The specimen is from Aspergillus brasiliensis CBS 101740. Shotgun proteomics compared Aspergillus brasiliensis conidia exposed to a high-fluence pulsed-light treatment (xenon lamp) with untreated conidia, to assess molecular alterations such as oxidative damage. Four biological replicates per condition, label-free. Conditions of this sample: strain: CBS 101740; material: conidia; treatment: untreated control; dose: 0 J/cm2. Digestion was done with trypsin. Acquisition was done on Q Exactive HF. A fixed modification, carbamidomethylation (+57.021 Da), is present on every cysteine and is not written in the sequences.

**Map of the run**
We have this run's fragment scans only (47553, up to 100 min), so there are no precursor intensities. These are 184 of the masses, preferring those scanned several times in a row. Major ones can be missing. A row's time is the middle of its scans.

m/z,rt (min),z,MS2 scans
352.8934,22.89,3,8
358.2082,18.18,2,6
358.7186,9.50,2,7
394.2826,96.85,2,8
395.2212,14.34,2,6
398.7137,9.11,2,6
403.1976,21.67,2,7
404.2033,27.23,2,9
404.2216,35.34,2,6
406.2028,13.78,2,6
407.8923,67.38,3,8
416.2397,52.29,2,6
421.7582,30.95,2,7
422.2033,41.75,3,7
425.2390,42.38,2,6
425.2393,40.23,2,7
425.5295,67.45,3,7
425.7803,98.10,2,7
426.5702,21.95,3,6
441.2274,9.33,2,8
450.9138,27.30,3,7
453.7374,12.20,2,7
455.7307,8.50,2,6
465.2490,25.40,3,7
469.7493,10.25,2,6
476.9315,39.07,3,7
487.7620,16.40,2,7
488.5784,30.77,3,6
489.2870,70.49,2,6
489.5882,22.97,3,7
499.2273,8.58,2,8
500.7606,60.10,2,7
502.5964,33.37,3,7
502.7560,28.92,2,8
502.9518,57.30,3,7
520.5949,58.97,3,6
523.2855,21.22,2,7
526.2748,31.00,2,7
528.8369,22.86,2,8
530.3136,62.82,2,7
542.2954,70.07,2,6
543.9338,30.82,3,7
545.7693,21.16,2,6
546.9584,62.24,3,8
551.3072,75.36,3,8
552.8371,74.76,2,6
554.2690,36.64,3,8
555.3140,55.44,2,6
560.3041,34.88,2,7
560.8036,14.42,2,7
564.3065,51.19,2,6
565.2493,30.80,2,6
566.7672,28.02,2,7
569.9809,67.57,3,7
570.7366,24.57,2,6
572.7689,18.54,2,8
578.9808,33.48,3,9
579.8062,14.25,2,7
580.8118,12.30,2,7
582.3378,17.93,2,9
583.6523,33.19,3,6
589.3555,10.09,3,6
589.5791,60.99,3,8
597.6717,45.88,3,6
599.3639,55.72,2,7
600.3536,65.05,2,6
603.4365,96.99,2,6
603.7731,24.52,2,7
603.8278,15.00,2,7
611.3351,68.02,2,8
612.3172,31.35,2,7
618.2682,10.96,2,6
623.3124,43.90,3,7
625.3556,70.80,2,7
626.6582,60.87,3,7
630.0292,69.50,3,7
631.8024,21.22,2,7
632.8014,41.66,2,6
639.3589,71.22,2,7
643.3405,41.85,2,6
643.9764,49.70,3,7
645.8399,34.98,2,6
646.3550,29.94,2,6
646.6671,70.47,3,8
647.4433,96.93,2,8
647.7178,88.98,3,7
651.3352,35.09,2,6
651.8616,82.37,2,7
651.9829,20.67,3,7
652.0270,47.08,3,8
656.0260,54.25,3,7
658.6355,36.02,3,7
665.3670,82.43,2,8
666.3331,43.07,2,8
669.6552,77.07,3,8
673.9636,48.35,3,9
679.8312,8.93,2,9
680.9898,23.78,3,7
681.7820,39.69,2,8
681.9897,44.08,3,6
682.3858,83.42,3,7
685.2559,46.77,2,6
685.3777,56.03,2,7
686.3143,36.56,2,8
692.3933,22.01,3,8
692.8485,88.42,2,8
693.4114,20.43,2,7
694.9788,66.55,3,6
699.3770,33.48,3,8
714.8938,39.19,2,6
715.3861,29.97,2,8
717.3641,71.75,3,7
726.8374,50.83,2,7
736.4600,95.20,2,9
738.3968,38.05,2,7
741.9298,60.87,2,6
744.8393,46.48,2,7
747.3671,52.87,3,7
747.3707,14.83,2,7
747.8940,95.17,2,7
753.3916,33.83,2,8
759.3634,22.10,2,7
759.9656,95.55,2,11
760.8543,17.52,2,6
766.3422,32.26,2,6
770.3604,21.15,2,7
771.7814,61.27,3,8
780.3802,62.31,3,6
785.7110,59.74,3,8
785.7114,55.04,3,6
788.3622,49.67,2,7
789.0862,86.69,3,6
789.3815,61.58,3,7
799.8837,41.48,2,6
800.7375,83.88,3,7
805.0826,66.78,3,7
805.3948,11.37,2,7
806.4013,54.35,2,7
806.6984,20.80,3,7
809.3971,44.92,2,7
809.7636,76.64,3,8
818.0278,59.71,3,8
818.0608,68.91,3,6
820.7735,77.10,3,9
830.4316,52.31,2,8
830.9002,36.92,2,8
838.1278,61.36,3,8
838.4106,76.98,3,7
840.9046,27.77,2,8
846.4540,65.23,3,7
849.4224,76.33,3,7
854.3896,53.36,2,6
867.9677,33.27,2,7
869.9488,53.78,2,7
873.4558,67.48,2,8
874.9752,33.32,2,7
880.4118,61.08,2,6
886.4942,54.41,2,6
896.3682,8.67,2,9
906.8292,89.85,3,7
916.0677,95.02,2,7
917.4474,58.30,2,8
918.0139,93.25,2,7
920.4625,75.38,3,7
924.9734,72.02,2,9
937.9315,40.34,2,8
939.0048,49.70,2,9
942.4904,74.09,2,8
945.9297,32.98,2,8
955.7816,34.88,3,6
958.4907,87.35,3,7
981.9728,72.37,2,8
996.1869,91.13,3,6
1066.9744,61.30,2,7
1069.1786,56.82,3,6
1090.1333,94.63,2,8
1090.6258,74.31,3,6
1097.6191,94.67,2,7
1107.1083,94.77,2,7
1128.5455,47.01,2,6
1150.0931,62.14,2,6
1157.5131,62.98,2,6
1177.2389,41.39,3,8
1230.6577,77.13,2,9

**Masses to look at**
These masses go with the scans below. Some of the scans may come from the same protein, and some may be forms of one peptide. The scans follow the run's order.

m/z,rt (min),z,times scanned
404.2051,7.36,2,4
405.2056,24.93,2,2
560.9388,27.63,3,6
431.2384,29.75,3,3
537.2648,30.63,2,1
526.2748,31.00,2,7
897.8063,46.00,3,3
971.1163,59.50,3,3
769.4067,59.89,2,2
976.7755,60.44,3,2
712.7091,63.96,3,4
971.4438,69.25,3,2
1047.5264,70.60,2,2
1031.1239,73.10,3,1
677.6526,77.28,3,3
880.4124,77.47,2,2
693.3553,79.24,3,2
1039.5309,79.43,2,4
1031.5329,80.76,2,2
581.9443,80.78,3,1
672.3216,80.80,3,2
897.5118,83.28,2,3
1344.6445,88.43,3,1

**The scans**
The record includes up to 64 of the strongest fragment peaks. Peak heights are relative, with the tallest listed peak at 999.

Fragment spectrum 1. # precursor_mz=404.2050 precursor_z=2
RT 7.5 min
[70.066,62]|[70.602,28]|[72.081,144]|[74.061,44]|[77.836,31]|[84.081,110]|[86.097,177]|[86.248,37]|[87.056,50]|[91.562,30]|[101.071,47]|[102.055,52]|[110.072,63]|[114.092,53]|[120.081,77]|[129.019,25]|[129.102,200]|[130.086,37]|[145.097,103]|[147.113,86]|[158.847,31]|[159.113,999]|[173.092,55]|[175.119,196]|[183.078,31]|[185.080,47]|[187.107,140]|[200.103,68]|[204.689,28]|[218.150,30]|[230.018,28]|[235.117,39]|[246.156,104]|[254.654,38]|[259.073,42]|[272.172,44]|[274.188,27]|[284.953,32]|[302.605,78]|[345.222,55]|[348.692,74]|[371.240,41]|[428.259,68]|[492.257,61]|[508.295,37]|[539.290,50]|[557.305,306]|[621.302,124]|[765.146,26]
Likeliest peptide: SVEM(ox)VAR - 0.99
Source protein: Cholesterol oxidase (ASPBRDRAFT_204420, A0A1L9URA2)
Fragment assignments:
175.119	y1
246.156	y2
345.222	y3
492.257	y4
621.302	y5
187.107	b2
428.259	y4-CH4SO
557.305	y5-CH4SO
159.113	a2
72.081	Imm-V
102.055	Imm-E

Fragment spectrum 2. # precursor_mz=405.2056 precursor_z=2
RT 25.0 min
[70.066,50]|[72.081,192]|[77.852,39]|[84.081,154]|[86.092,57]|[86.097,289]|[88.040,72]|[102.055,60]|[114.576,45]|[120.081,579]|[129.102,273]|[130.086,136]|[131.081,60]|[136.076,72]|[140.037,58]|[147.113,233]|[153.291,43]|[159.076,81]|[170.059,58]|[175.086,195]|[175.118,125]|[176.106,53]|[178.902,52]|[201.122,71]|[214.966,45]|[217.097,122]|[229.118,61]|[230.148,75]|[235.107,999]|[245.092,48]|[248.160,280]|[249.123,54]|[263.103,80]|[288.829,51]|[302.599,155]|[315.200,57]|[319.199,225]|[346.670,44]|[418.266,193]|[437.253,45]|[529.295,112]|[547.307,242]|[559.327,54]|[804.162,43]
Likeliest peptide: DFEVATK - 0.99
Source protein: Cholesterol oxidase (ASPBRDRAFT_204420, A0A1L9URA2)
Fragment assignments:
147.113	y1
248.160	y2
319.199	y3
418.266	y4
547.307	y5
263.103	b2
129.102	y1-H2O
130.086	y1-NH3
230.148	y2-H2O
201.122	y4-NH3^2+
529.295	y5-H2O
245.092	b2-H2O
88.040	a1
235.107	a2
229.118	EV internal
72.081	Imm-V
84.081	Imm-K-NH3
102.055	Imm-E
120.081	Imm-F

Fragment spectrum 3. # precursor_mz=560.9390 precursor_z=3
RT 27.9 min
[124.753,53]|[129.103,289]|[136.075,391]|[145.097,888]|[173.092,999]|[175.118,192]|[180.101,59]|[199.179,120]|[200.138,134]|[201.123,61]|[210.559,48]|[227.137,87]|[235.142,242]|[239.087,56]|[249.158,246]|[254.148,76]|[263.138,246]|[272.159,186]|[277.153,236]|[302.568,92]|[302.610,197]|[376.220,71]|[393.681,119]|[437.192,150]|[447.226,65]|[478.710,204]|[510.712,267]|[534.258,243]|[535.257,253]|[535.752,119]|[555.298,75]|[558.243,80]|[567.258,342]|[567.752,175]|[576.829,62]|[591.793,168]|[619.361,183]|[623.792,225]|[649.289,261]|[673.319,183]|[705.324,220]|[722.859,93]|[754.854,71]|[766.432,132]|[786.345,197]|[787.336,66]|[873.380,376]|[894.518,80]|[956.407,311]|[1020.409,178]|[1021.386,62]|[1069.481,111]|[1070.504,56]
Likeliest peptide: TAVYLIM(ox)SHDSSQGR - 0.99
Source protein: Cholesterol oxidase (ASPBRDRAFT_204420, A0A1L9URA2)
Fragment assignments:
175.118	y1
447.226	y4
534.258	y5
649.289	y6
786.345	y7
393.681	y7^2+
873.380	y8
437.192	y8^2+
1020.409	y9
510.712	y9^2+
567.258	y10^2+
623.792	y11^2+
705.324	y12^2+
754.854	y13^2+
173.092	b2
272.159	b3
956.407	y9-CH4SO
478.710	y9-CH4SO^2+
558.243	y10-H2O^2+
591.793	y11-CH4SO^2+
722.859	y13-CH4SO^2+
254.148	b3-H2O
145.097	a2
235.142	VY-CO internal
249.158	YL-CO internal
263.138	VY internal
277.153	YL internal
376.220	VYL internal
136.075	Imm-Y

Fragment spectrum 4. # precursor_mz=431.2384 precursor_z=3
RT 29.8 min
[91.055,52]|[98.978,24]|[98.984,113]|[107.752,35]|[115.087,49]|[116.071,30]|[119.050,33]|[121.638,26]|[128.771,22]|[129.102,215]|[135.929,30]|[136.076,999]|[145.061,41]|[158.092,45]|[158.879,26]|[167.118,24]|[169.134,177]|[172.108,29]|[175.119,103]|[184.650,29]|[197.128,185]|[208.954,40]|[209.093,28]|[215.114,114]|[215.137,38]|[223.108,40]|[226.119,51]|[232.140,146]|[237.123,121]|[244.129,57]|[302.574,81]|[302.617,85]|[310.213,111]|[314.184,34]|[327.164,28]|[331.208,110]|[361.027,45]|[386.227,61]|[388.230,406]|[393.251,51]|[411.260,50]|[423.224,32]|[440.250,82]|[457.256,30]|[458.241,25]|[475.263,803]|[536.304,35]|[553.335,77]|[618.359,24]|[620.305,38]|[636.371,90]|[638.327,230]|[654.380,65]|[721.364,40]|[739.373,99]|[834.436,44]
Likeliest peptide: DKPVLTYSGVGR - 0.98
Source protein: Cholesterol oxidase (ASPBRDRAFT_204420, A0A1L9URA2)
Fragment assignments:
175.119	y1
232.140	y2
331.208	y3
388.230	y4
475.263	y5
638.327	y6
739.373	y7
244.129	b2
440.250	b4
553.335	b5
654.380	b6
158.092	y1-NH3
215.114	y2-NH3
314.184	y3-NH3
457.256	y5-H2O
458.241	y5-NH3
721.364	y7-H2O
226.119	b2-H2O
423.224	b4-NH3
536.304	b5-NH3
636.371	b6-H2O
145.061	SG internal
169.134	PV-CO internal
197.128	PV internal
215.137	LT internal
310.213	PVL internal
411.260	PVLT internal
136.076	Imm-Y

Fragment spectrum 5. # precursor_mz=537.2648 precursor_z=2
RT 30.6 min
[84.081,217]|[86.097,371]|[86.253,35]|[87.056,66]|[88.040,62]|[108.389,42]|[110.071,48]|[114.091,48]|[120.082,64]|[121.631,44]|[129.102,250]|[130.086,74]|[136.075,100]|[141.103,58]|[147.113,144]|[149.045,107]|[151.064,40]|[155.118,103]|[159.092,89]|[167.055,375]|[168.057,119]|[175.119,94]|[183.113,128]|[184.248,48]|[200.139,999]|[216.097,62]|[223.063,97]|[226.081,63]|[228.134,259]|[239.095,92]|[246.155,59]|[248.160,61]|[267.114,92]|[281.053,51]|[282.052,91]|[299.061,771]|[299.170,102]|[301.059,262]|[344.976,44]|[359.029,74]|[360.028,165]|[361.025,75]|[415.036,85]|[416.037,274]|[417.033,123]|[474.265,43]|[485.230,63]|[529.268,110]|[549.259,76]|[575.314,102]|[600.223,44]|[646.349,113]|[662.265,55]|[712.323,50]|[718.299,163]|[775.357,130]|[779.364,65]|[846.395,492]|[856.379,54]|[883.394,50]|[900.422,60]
Likeliest peptide: NIAIDYNTK, carrying a sodium ion in place of a proton (+21.982 Da) at an undetermined site - 0.90
Source protein: Cholesterol oxidase (ASPBRDRAFT_204420, A0A1L9URA2)
Fragment assignments:
147.113	y1
248.160	y2
662.265	y5
775.357	y6
846.395	y7
228.134	b2
299.170	b3
549.259	b5
712.323	b6
129.102	y1-H2O
130.086	y1-NH3
87.056	a1
200.139	a2
84.081	Imm-K-NH3
86.097	Imm-L/I
136.075	Imm-Y

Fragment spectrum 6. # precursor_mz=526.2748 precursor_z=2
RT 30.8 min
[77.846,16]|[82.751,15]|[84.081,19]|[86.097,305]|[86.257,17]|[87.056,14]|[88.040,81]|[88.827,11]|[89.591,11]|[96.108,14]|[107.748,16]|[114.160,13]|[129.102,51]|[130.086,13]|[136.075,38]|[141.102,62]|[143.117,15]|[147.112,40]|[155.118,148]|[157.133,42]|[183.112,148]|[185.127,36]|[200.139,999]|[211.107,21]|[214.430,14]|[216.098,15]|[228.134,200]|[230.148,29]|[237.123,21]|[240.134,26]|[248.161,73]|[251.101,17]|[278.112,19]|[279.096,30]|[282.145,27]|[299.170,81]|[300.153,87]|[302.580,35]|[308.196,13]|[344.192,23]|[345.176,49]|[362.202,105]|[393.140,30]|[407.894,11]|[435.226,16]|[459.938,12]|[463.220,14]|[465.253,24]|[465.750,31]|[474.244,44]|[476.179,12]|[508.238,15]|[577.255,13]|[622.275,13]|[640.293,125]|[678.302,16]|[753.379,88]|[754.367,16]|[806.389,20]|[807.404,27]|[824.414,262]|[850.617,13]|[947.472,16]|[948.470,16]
Against scan 5, the neutral mass is about 21.98 Da lighter. Shared peaks include scan 5's b2, b3, y1 and y2. Moved by the same mass: scan 5's y5 to 640.293, y6 to 753.379, y7 to 824.414.
Likeliest peptide: NIAIDYNTK - 0.99
Source protein: Cholesterol oxidase (ASPBRDRAFT_204420, A0A1L9URA2)
Fragment assignments:
147.112	y1
248.161	y2
362.202	y3
640.293	y5
753.379	y6
824.414	y7
228.134	b2
299.170	b3
129.102	y1-H2O
130.086	y1-NH3
230.148	y2-H2O
344.192	y3-H2O
345.176	y3-NH3
508.238	y4-NH3
211.107	b2-NH3
282.145	b3-NH3
87.056	a1
200.139	a2
157.133	IA-CO internal
185.127	IA internal
216.098	NT internal
251.101	DY-CO internal
278.112	YN internal
279.096	DY internal
300.153	AID internal
393.140	DYN internal
463.220	AIDY internal
84.081	Imm-K-NH3
86.097	Imm-L/I
88.040	Imm-D
136.075	Imm-Y

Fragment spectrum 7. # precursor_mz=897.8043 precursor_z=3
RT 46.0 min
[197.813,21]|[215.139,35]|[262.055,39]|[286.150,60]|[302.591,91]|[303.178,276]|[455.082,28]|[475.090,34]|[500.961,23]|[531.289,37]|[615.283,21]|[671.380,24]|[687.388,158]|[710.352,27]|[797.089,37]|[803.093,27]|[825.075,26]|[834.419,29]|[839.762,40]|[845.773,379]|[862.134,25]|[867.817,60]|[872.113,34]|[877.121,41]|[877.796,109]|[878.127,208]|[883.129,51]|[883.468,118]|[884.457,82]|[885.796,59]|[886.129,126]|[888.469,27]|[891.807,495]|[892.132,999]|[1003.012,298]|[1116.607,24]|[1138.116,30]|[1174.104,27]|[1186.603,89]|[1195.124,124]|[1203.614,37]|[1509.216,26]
Likeliest peptide: REPTPERPVGPCITSVLDLRDQR - 0.60
Source protein: Cholesterol oxidase (ASPBRDRAFT_204420, A0A1L9URA2), if the peptide is right
Fragment assignments:
303.178	y2
687.388	y5
1203.614	y21^2+
845.773	y22^3+
286.150	b2
710.352	b6
1003.012	b18^2+
1195.124	b21^2+
1186.603	b21-NH3^2+
891.807	p-H2O^3+
892.132	p-NH3^3+
215.139	IT internal

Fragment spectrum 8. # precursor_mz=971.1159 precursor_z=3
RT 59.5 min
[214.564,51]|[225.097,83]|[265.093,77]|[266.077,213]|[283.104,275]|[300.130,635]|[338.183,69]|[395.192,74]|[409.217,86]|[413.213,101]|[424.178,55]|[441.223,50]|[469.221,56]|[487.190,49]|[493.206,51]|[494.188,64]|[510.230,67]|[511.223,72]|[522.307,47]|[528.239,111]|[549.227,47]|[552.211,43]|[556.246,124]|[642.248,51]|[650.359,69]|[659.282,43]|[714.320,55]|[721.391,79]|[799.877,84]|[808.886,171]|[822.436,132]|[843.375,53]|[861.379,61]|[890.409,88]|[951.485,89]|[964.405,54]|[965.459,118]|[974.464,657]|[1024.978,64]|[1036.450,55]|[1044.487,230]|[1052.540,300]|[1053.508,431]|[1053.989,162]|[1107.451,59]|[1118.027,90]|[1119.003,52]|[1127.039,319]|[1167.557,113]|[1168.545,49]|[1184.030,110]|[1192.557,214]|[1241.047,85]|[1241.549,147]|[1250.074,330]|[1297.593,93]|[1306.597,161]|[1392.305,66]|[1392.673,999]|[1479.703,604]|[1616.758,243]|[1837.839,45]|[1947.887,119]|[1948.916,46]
Likeliest peptide: NGQLDMFGTPAYHSPQDTETAQLAYR - 0.99
Source protein: Cholesterol oxidase (ASPBRDRAFT_204420, A0A1L9URA2)
Fragment assignments:
338.183	y2
409.217	y3
522.307	y4
650.359	y5
721.391	y6
822.436	y7
951.485	y8
1052.540	y9
1167.557	y10
1392.673	y12
1479.703	y13
1616.758	y14
808.886	y14^2+
890.409	y15^2+
1947.887	y17
974.464	y17^2+
1024.978	y18^2+
1053.508	y19^2+
1127.039	y20^2+
1192.557	y21^2+
1250.074	y22^2+
1306.597	y23^2+
300.130	b3
413.213	b4
528.239	b5
659.282	b6
964.405	b9
799.877	y14-H2O^2+
965.459	y17-H2O^2+
1044.487	y19-H2O^2+
1118.027	y20-H2O^2+
1184.030	y21-NH3^2+
1241.047	y22-H2O^2+
1241.549	y22-NH3^2+
1297.593	y23-H2O^2+
283.104	b3-NH3
510.230	b5-H2O
511.223	b5-NH3
642.248	b6-NH3
1036.450	b19-H2O^2+
225.097	HS internal
469.221	PAYH internal
556.246	PAYHS internal

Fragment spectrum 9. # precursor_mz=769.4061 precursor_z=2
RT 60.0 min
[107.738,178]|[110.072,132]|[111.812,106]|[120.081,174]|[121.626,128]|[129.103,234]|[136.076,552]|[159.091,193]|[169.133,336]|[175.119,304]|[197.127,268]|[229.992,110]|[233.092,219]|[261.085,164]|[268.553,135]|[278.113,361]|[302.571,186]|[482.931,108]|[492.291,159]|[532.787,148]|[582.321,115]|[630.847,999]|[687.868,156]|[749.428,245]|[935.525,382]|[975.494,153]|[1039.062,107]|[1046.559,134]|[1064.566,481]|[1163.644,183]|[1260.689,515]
Likeliest peptide: YNPVESVEKFVAR - 0.99
Source protein: Cholesterol oxidase (ASPBRDRAFT_204420, A0A1L9URA2)
Fragment assignments:
175.119	y1
492.291	y4
749.428	y6
935.525	y8
1064.566	y9
532.787	y9^2+
1163.644	y10
582.321	y10^2+
1260.689	y11
630.847	y11^2+
687.868	y12^2+
278.113	b2
1046.559	y9-H2O
261.085	b2-NH3
169.133	PV-CO internal
197.127	PV internal
120.081	Imm-F
136.076	Imm-Y

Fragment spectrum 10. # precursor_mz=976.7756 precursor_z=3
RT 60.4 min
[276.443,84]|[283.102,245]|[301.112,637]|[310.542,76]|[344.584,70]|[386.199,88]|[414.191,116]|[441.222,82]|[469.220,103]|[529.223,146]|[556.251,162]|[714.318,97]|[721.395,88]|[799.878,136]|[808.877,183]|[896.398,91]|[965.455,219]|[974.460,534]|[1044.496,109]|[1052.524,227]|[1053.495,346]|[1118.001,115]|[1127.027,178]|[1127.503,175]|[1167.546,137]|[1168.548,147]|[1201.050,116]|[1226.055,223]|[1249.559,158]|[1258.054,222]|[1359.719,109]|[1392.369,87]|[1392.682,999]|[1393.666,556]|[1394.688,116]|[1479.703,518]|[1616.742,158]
Compared with scan 8, this peptide measures about 16.98 Da heavier. Shared peaks include scan 8's y10, y12, y13, y14, y14^2+, y17^2+, y19^2+ and y20^2+.
Likeliest peptide: N(deam)GQLDM(ox)FGTPAYHSPQDTETAQLAYR - 0.65; NGQ(deam)LDM(ox)FGTPAYHSPQDTETAQLAYR - 0.20
The peaks do not settle the modification site.
Source protein: Cholesterol oxidase (ASPBRDRAFT_204420, A0A1L9URA2)
Fragment assignments, taking the likeliest candidate:
721.395	y6
1052.524	y9
1167.546	y10
1392.682	y12
1479.703	y13
1616.742	y14
808.877	y14^2+
974.460	y17^2+
1053.495	y19^2+
1127.027	y20^2+
1258.054	y22^2+
301.112	b3
414.191	b4
529.223	b5
799.878	y14-H2O^2+
965.455	y17-H2O^2+
1044.496	y19-H2O^2+
1118.001	y20-H2O^2+
1226.055	y22-CH4SO^2+
1249.559	y22-NH3^2+
283.102	b3-H2O
386.199	a4
469.220	PAYH internal
556.251	PAYHS internal
1168.548	y10 13C

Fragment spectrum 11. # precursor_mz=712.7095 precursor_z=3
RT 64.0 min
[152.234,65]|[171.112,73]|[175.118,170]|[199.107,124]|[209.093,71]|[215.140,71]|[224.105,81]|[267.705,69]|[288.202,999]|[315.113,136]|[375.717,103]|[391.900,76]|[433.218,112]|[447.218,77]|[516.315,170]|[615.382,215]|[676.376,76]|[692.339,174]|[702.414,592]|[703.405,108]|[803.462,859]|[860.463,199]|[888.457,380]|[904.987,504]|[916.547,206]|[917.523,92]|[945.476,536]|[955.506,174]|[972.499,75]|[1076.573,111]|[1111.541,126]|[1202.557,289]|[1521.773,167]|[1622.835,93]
Likeliest peptide: EPTPERPVGPCITSVLDLR - 0.99
Source protein: Cholesterol oxidase (ASPBRDRAFT_204420, A0A1L9URA2)
Fragment assignments:
175.118	y1
288.202	y2
516.315	y4
615.382	y5
702.414	y6
803.462	y7
916.547	y8
1076.573	y9
904.987	y16^2+
955.506	y17^2+
209.093	b2-H2O
692.339	b6-H2O
888.457	b8-H2O
945.476	b9-H2O
1202.557	b11-H2O
972.499	b18-H2O^2+
199.107	a2
215.140	IT internal
315.113	GPC internal

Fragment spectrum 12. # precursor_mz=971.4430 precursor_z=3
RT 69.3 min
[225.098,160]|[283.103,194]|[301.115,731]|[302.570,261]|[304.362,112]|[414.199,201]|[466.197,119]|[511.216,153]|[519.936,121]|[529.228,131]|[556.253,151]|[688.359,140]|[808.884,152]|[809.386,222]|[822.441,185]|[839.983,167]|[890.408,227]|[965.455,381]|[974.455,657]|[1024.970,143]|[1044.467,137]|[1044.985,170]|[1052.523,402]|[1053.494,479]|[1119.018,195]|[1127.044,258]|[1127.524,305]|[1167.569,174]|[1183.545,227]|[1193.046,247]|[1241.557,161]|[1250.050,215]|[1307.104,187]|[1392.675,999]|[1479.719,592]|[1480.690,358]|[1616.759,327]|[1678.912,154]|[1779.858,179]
Against scan 8, this peptide measures about 0.98 Da heavier. Recurring here: that scan's y14, y14^2+, y15^2+, y17^2+, y18^2+, y19^2+, y20^2+ and y22^2+. Shifted by that mass: that scan's b3 to 301.115, b4 to 414.199, b5 to 529.228.
Likeliest peptide: N(deam)GQLDMFGTPAYHSPQDTETAQLAYR - 0.85; NGQ(deam)LDMFGTPAYHSPQDTETAQLAYR - 0.10
The peaks do not settle the modification site.
Source protein: Cholesterol oxidase (ASPBRDRAFT_204420, A0A1L9URA2)
Fragment assignments, taking the likeliest candidate:
822.441	y7
1052.523	y9
1167.569	y10
1392.675	y12
1479.719	y13
1616.759	y14
808.884	y14^2+
1779.858	y15
890.408	y15^2+
974.455	y17^2+
1024.970	y18^2+
1053.494	y19^2+
1127.044	y20^2+
1250.050	y22^2+
301.115	b3
414.199	b4
529.228	b5
1044.985	y19-NH3^2+
1183.545	y21-H2O^2+
1241.557	y22-NH3^2+
283.103	b3-H2O
511.216	b5-H2O
965.455	p-H2O^3+
225.098	HS internal
556.253	PAYHS internal
809.386	y14^2+ 13C

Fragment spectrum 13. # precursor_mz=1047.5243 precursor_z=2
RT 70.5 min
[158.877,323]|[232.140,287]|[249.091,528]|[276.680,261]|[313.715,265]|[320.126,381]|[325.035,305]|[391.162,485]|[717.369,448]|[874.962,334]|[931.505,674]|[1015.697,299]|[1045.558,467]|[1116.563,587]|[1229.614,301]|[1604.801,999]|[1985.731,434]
Likeliest peptide: M(ox)TAAVGGNFIANPVW(ox)STLGR - 0.35
Source protein: Cholesterol oxidase (ASPBRDRAFT_204420, A0A1L9URA2), if the peptide is right
Fragment assignments:
232.140	y2
931.505	y8
1045.558	y9
1116.563	y10
1604.801	y15
249.091	b2
320.126	b3
391.162	b4
717.369	y6-H2O

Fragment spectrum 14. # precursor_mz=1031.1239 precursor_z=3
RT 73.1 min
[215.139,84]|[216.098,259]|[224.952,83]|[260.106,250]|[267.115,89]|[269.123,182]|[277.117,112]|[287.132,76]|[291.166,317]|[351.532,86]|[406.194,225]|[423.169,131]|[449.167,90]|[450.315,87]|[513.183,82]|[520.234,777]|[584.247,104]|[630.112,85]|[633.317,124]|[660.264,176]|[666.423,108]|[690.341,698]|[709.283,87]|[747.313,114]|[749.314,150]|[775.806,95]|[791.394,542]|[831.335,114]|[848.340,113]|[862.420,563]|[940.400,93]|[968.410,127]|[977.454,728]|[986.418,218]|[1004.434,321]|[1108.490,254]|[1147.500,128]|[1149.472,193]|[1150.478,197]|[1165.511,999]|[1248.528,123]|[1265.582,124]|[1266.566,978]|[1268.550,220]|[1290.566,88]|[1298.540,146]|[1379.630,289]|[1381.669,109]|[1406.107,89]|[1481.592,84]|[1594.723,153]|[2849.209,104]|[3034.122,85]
Likeliest peptide: FEDGPNSTGVYMQASQLTGMDATGINDGSK - 0.99
Source protein: Cholesterol oxidase (ASPBRDRAFT_204420, A0A1L9URA2)
Fragment assignments:
291.166	y3
406.194	y4
520.234	y5
633.317	y6
690.341	y7
791.394	y8
862.420	y9
977.454	y10
1108.490	y11
1165.511	y12
1266.566	y13
1379.630	y14
1594.723	y16
277.117	b2
449.167	b4
660.264	b6
848.340	b8
1004.434	b10
1298.540	b12
1147.500	y12-H2O
1248.528	y13-H2O
986.418	b10-H2O
1149.472	b11-H2O
1150.478	b11-NH3
215.139	LT internal
216.098	SQ internal
260.106	MQ internal
269.123	GPN internal
287.132	QAS internal
423.169	YMQ internal

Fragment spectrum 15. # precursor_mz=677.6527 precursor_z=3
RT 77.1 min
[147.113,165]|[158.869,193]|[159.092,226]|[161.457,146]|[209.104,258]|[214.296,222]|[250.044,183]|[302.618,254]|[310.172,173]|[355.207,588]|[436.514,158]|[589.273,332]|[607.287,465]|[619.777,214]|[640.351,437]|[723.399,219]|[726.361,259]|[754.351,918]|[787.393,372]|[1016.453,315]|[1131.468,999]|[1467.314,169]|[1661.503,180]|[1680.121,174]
Likeliest peptide: DRFSTFFDDLM(ox)WVHAK - 0.99
Source protein: Cholesterol oxidase (ASPBRDRAFT_204420, A0A1L9URA2)
Fragment assignments:
147.113	y1
355.207	y3
640.351	y5
787.393	y6
607.287	b5
754.351	b6
1016.453	b8
1131.468	b9
589.273	b5-H2O
726.361	a6
209.104	HA internal
159.092	Imm-W

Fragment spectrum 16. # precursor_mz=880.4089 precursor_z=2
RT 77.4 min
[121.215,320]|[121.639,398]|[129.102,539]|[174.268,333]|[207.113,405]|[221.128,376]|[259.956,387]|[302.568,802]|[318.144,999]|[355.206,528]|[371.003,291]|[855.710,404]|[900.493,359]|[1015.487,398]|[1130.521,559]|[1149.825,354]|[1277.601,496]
Likeliest peptide: FSTFFDDLM(ox)WVHAK - 0.90
Source protein: Cholesterol oxidase (ASPBRDRAFT_204420, A0A1L9URA2)
Fragment assignments:
355.206	y3
900.493	y7
1015.487	y8
1130.521	y9
1277.601	y10
129.102	y1-H2O
318.144	b3-H2O
207.113	a2

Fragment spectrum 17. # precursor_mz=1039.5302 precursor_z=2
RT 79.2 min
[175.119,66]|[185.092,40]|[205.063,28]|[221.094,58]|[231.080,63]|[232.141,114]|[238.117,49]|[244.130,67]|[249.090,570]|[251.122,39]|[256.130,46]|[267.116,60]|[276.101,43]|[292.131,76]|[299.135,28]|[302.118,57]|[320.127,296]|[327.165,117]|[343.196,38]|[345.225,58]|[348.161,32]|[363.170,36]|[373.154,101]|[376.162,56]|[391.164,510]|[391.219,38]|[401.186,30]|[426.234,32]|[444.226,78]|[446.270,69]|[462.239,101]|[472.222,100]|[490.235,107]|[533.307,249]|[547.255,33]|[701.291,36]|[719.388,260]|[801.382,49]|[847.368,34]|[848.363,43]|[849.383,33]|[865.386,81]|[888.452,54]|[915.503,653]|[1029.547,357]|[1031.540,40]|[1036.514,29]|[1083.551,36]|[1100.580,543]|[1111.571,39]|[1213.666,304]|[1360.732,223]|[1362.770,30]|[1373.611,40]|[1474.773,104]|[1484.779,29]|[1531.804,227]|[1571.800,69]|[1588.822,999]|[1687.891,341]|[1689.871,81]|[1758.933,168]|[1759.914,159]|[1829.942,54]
Likeliest peptide: M(ox)TAAVGGNFIANPVWSTLGR - 0.99
Source protein: Cholesterol oxidase (ASPBRDRAFT_204420, A0A1L9URA2)
Fragment assignments:
175.119	y1
232.141	y2
345.225	y3
446.270	y4
533.307	y5
719.388	y6
915.503	y8
1029.547	y9
1100.580	y10
1213.666	y11
1360.732	y12
1474.773	y13
1531.804	y14
1588.822	y15
1687.891	y16
1758.933	y17
1829.942	y18
249.090	b2
320.127	b3
391.164	b4
490.235	b5
547.255	b6
865.386	b9
1083.551	y10-NH3
1571.800	y15-NH3
185.092	b2-CH4SO
231.080	b2-H2O
256.130	b3-CH4SO
302.118	b3-H2O
327.165	b4-CH4SO
373.154	b4-H2O
426.234	b5-CH4SO
472.222	b5-H2O
701.291	b8-NH3
847.368	b9-H2O
848.363	b9-NH3
221.094	a2
292.131	a3
363.170	a4
462.239	a5
244.130	TAA internal
343.196	TAAV internal
376.162	GGNF internal

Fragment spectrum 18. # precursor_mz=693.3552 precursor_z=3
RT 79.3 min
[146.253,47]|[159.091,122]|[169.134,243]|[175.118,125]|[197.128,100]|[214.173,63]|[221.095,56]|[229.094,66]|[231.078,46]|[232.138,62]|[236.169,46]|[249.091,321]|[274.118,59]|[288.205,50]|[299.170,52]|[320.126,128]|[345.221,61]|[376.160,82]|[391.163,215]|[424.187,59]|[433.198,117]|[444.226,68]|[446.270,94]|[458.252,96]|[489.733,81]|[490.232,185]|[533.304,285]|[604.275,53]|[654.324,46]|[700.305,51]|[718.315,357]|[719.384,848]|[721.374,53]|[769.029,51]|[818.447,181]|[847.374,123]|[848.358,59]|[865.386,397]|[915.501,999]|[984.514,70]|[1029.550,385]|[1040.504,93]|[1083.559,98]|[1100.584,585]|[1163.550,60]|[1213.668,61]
Same neutral mass as scan 17, at another charge and at about the same time. Shared peaks include scan 17's y3, y4, y5, y6, y8, y9, y10 and y11.
Likeliest peptide: M(ox)TAAVGGNFIANPVWSTLGR - 0.99
Source protein: Cholesterol oxidase (ASPBRDRAFT_204420, A0A1L9URA2)
Fragment assignments:
175.118	y1
232.138	y2
345.221	y3
446.270	y4
533.304	y5
719.384	y6
818.447	y7
915.501	y8
458.252	y8^2+
1029.550	y9
1100.584	y10
1213.668	y11
249.091	b2
320.126	b3
391.163	b4
490.232	b5
604.275	b7
718.315	b8
865.386	b9
1163.550	b12
1083.559	y10-NH3
231.078	b2-H2O
700.305	b8-H2O
847.374	b9-H2O
848.358	b9-NH3
221.095	a2
169.134	PV-CO internal
197.128	PV internal
229.094	GGN internal
274.118	WS internal
299.170	IAN internal
376.160	GGNF internal
159.091	Imm-W

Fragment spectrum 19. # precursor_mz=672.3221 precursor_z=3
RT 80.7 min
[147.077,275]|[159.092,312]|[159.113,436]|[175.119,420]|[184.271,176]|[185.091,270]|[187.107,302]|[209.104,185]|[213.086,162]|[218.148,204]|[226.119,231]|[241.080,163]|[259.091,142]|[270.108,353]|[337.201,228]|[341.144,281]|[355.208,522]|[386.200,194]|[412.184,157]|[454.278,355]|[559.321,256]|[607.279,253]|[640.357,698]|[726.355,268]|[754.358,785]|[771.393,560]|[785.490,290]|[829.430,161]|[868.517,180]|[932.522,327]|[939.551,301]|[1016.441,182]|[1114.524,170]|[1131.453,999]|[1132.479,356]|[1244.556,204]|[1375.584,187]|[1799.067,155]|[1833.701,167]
Compared with scan 15, the neutral mass is about 15.99 Da lighter. Shared peaks include that scan's b5, b6, b8, b9, y3 and y5. Shifted by that mass: scan 15's y6 to 771.393.
Likeliest peptide: DRFSTFFDDLMWVHAK - 0.99
Source protein: Cholesterol oxidase (ASPBRDRAFT_204420, A0A1L9URA2)
Fragment assignments:
218.148	y2
355.208	y3
454.278	y4
640.357	y5
771.393	y6
386.200	y6^2+
1114.524	y9
607.279	b5
754.358	b6
1016.441	b8
1131.453	b9
1244.556	b10
1375.584	b11
726.355	a6
159.092	Imm-W

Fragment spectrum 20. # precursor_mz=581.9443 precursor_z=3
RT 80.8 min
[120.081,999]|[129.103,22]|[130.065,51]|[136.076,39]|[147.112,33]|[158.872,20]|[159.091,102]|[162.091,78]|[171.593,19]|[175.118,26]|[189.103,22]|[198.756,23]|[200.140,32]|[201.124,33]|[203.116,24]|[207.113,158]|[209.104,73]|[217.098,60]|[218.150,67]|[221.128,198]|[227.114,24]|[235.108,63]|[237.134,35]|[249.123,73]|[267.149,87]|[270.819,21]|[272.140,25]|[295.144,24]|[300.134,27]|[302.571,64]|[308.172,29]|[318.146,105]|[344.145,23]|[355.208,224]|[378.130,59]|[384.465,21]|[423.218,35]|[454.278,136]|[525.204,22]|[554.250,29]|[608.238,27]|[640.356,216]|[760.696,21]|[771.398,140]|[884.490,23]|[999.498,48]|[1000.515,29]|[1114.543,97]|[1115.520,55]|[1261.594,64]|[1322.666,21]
Compared with scan 16, this peptide measures about 15.99 Da lighter. Shared peaks include scan 16's y3. Moved by the same mass: that scan's y7 to 884.490, y8 to 999.498, y9 to 1114.543, y10 to 1261.594.
Likeliest peptide: FSTFFDDLMWVHAK - 0.99
Source protein: Cholesterol oxidase (ASPBRDRAFT_204420, A0A1L9URA2)
Fragment assignments:
147.112	y1
218.150	y2
355.208	y3
454.278	y4
640.356	y5
771.398	y6
884.490	y7
999.498	y8
1114.543	y9
1261.594	y10
235.108	b2
129.103	y1-H2O
200.140	y2-H2O
201.124	y2-NH3
217.098	b2-H2O
318.146	b3-H2O
207.113	a2
209.104	HA internal
221.128	TF-CO internal
237.134	VH internal
249.123	TF internal
267.149	FF-CO internal
295.144	FF internal
308.172	VHA internal
344.145	DDL internal
378.130	FDD internal
423.218	WVH internal
120.081	Imm-F
159.091	Imm-W

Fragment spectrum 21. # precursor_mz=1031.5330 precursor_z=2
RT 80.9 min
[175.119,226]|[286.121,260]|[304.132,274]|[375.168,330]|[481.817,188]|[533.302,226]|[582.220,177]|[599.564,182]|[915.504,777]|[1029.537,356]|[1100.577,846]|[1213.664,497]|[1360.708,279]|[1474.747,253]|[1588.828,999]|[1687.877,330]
Compared with scan 18, the neutral mass is about 15.99 Da lighter. Shared peaks include scan 18's y1, y5, y8, y9, y10 and y11. Shifted by that mass: scan 18's b3 to 304.132, b4 to 375.168.
Likeliest peptide: MTAAVGGNFIANPVWSTLGR - 0.90
Source protein: Cholesterol oxidase (ASPBRDRAFT_204420, A0A1L9URA2)
Fragment assignments:
175.119	y1
533.302	y5
915.504	y8
1029.537	y9
1100.577	y10
1213.664	y11
1588.828	y15
1687.877	y16
304.132	b3
375.168	b4
286.121	b3-H2O

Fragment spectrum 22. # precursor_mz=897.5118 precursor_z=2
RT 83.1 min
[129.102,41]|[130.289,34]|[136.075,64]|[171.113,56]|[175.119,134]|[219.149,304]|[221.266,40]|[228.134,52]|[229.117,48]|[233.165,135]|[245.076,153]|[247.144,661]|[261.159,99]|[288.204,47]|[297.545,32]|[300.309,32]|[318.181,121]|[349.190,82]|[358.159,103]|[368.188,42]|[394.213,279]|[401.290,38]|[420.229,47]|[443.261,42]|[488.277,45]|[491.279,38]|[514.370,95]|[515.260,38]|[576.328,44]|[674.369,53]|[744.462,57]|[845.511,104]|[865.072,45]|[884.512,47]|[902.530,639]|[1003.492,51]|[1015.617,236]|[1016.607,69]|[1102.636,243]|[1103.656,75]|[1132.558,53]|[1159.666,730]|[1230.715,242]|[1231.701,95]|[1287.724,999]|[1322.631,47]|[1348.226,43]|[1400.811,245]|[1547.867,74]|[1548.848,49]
Likeliest peptide: FVFLGAGSIGTTEILLR - 0.99
Source protein: Cholesterol oxidase (ASPBRDRAFT_204420, A0A1L9URA2)
Fragment assignments:
175.119	y1
288.204	y2
401.290	y3
514.370	y4
744.462	y6
845.511	y7
902.530	y8
1015.617	y9
1102.636	y10
1159.666	y11
1230.715	y12
1287.724	y13
1400.811	y14
1547.867	y15
247.144	b2
394.213	b3
884.512	y8-H2O
443.261	y8-NH3^2+
674.369	b7-H2O
219.149	a2
171.113	LG internal
233.165	FL-CO internal
261.159	FL internal
318.181	FLG internal

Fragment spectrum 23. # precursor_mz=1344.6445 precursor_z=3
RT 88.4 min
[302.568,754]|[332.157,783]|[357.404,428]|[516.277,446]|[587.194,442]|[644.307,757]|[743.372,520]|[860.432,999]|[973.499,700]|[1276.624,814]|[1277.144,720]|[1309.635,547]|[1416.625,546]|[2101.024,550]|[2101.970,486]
Likeliest peptide: NPLDGFVVEDCAVPYALAPLMFSM(ox)LEYLPEM(ox)SRPK - 0.20; NPLDGFVVEDCAVPYALAPLM(ox)FSMLEYLPEM(ox)SRPK - 0.20
The peaks do not settle the modification site.
Source protein: Cholesterol oxidase (ASPBRDRAFT_204420, A0A1L9URA2), if the peptide is right
Fragment assignments, taking the likeliest candidate:
860.432	y7
2101.024	y17
644.307	b6
743.372	b7

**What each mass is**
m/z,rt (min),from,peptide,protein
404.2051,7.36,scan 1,SVEM(ox)VAR,Cholesterol oxidase (A0A1L9URA2)
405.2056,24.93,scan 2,DFEVATK,Cholesterol oxidase (A0A1L9URA2)
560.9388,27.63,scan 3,TAVYLIM(ox)SHDSSQGR,Cholesterol oxidase (A0A1L9URA2)
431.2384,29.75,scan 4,DKPVLTYSGVGR,Cholesterol oxidase (A0A1L9URA2)
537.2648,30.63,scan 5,NIAIDYNTK + a sodium ion in place of a proton (+21.982 Da) (site open),Cholesterol oxidase (A0A1L9URA2)
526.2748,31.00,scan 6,NIAIDYNTK,Cholesterol oxidase (A0A1L9URA2)
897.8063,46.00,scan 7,REPTPERPVGPCITSVLDLRDQR (uncertain),"Cholesterol oxidase (A0A1L9URA2), if the peptide is right"
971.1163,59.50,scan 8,NGQLDMFGTPAYHSPQDTETAQLAYR,Cholesterol oxidase (A0A1L9URA2)
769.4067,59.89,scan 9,YNPVESVEKFVAR,Cholesterol oxidase (A0A1L9URA2)
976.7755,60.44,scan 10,N(deam)GQLDM(ox)FGTPAYHSPQDTETAQLAYR (site uncertain),Cholesterol oxidase (A0A1L9URA2)
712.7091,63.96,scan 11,EPTPERPVGPCITSVLDLR,Cholesterol oxidase (A0A1L9URA2)
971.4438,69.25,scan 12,N(deam)GQLDMFGTPAYHSPQDTETAQLAYR (site uncertain),Cholesterol oxidase (A0A1L9URA2)
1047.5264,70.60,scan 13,M(ox)TAAVGGNFIANPVW(ox)STLGR (only a guess),"Cholesterol oxidase (A0A1L9URA2), if the peptide is right"
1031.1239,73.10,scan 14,FEDGPNSTGVYMQASQLTGMDATGINDGSK,Cholesterol oxidase (A0A1L9URA2)
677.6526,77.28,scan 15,DRFSTFFDDLM(ox)WVHAK,Cholesterol oxidase (A0A1L9URA2)
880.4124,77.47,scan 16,FSTFFDDLM(ox)WVHAK,Cholesterol oxidase (A0A1L9URA2)
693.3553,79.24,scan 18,M(ox)TAAVGGNFIANPVWSTLGR,Cholesterol oxidase (A0A1L9URA2)
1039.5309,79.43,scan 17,M(ox)TAAVGGNFIANPVWSTLGR,Cholesterol oxidase (A0A1L9URA2)
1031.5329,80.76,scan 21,MTAAVGGNFIANPVWSTLGR,Cholesterol oxidase (A0A1L9URA2)
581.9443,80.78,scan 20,FSTFFDDLMWVHAK,Cholesterol oxidase (A0A1L9URA2)
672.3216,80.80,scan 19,DRFSTFFDDLMWVHAK,Cholesterol oxidase (A0A1L9URA2)
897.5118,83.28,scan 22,FVFLGAGSIGTTEILLR,Cholesterol oxidase (A0A1L9URA2)
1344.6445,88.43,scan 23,NPLDGFVVEDCAVPYALAPLMFSM(ox)LEYLPEM(ox)SRPK (only a guess),"Cholesterol oxidase (A0A1L9URA2), if the peptide is right"

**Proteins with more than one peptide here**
- Scans 1, 2, 3, 4, 5, 6, 8, 9, 10, 11, 12, 14, 15, 16, 17, 18, 19, 20, 21 and 22: 13 peptides of Cholesterol oxidase (ASPBRDRAFT_204420, A0A1L9URA2). These scans cover residues 296-325, 373-388, 390-406, 446-464, 503-515, 532-546, 552-563, 577-596, 665-671, 674-708 and 738-744 of its 1305 residues. Scans 7, 13 and 23 may belong here too.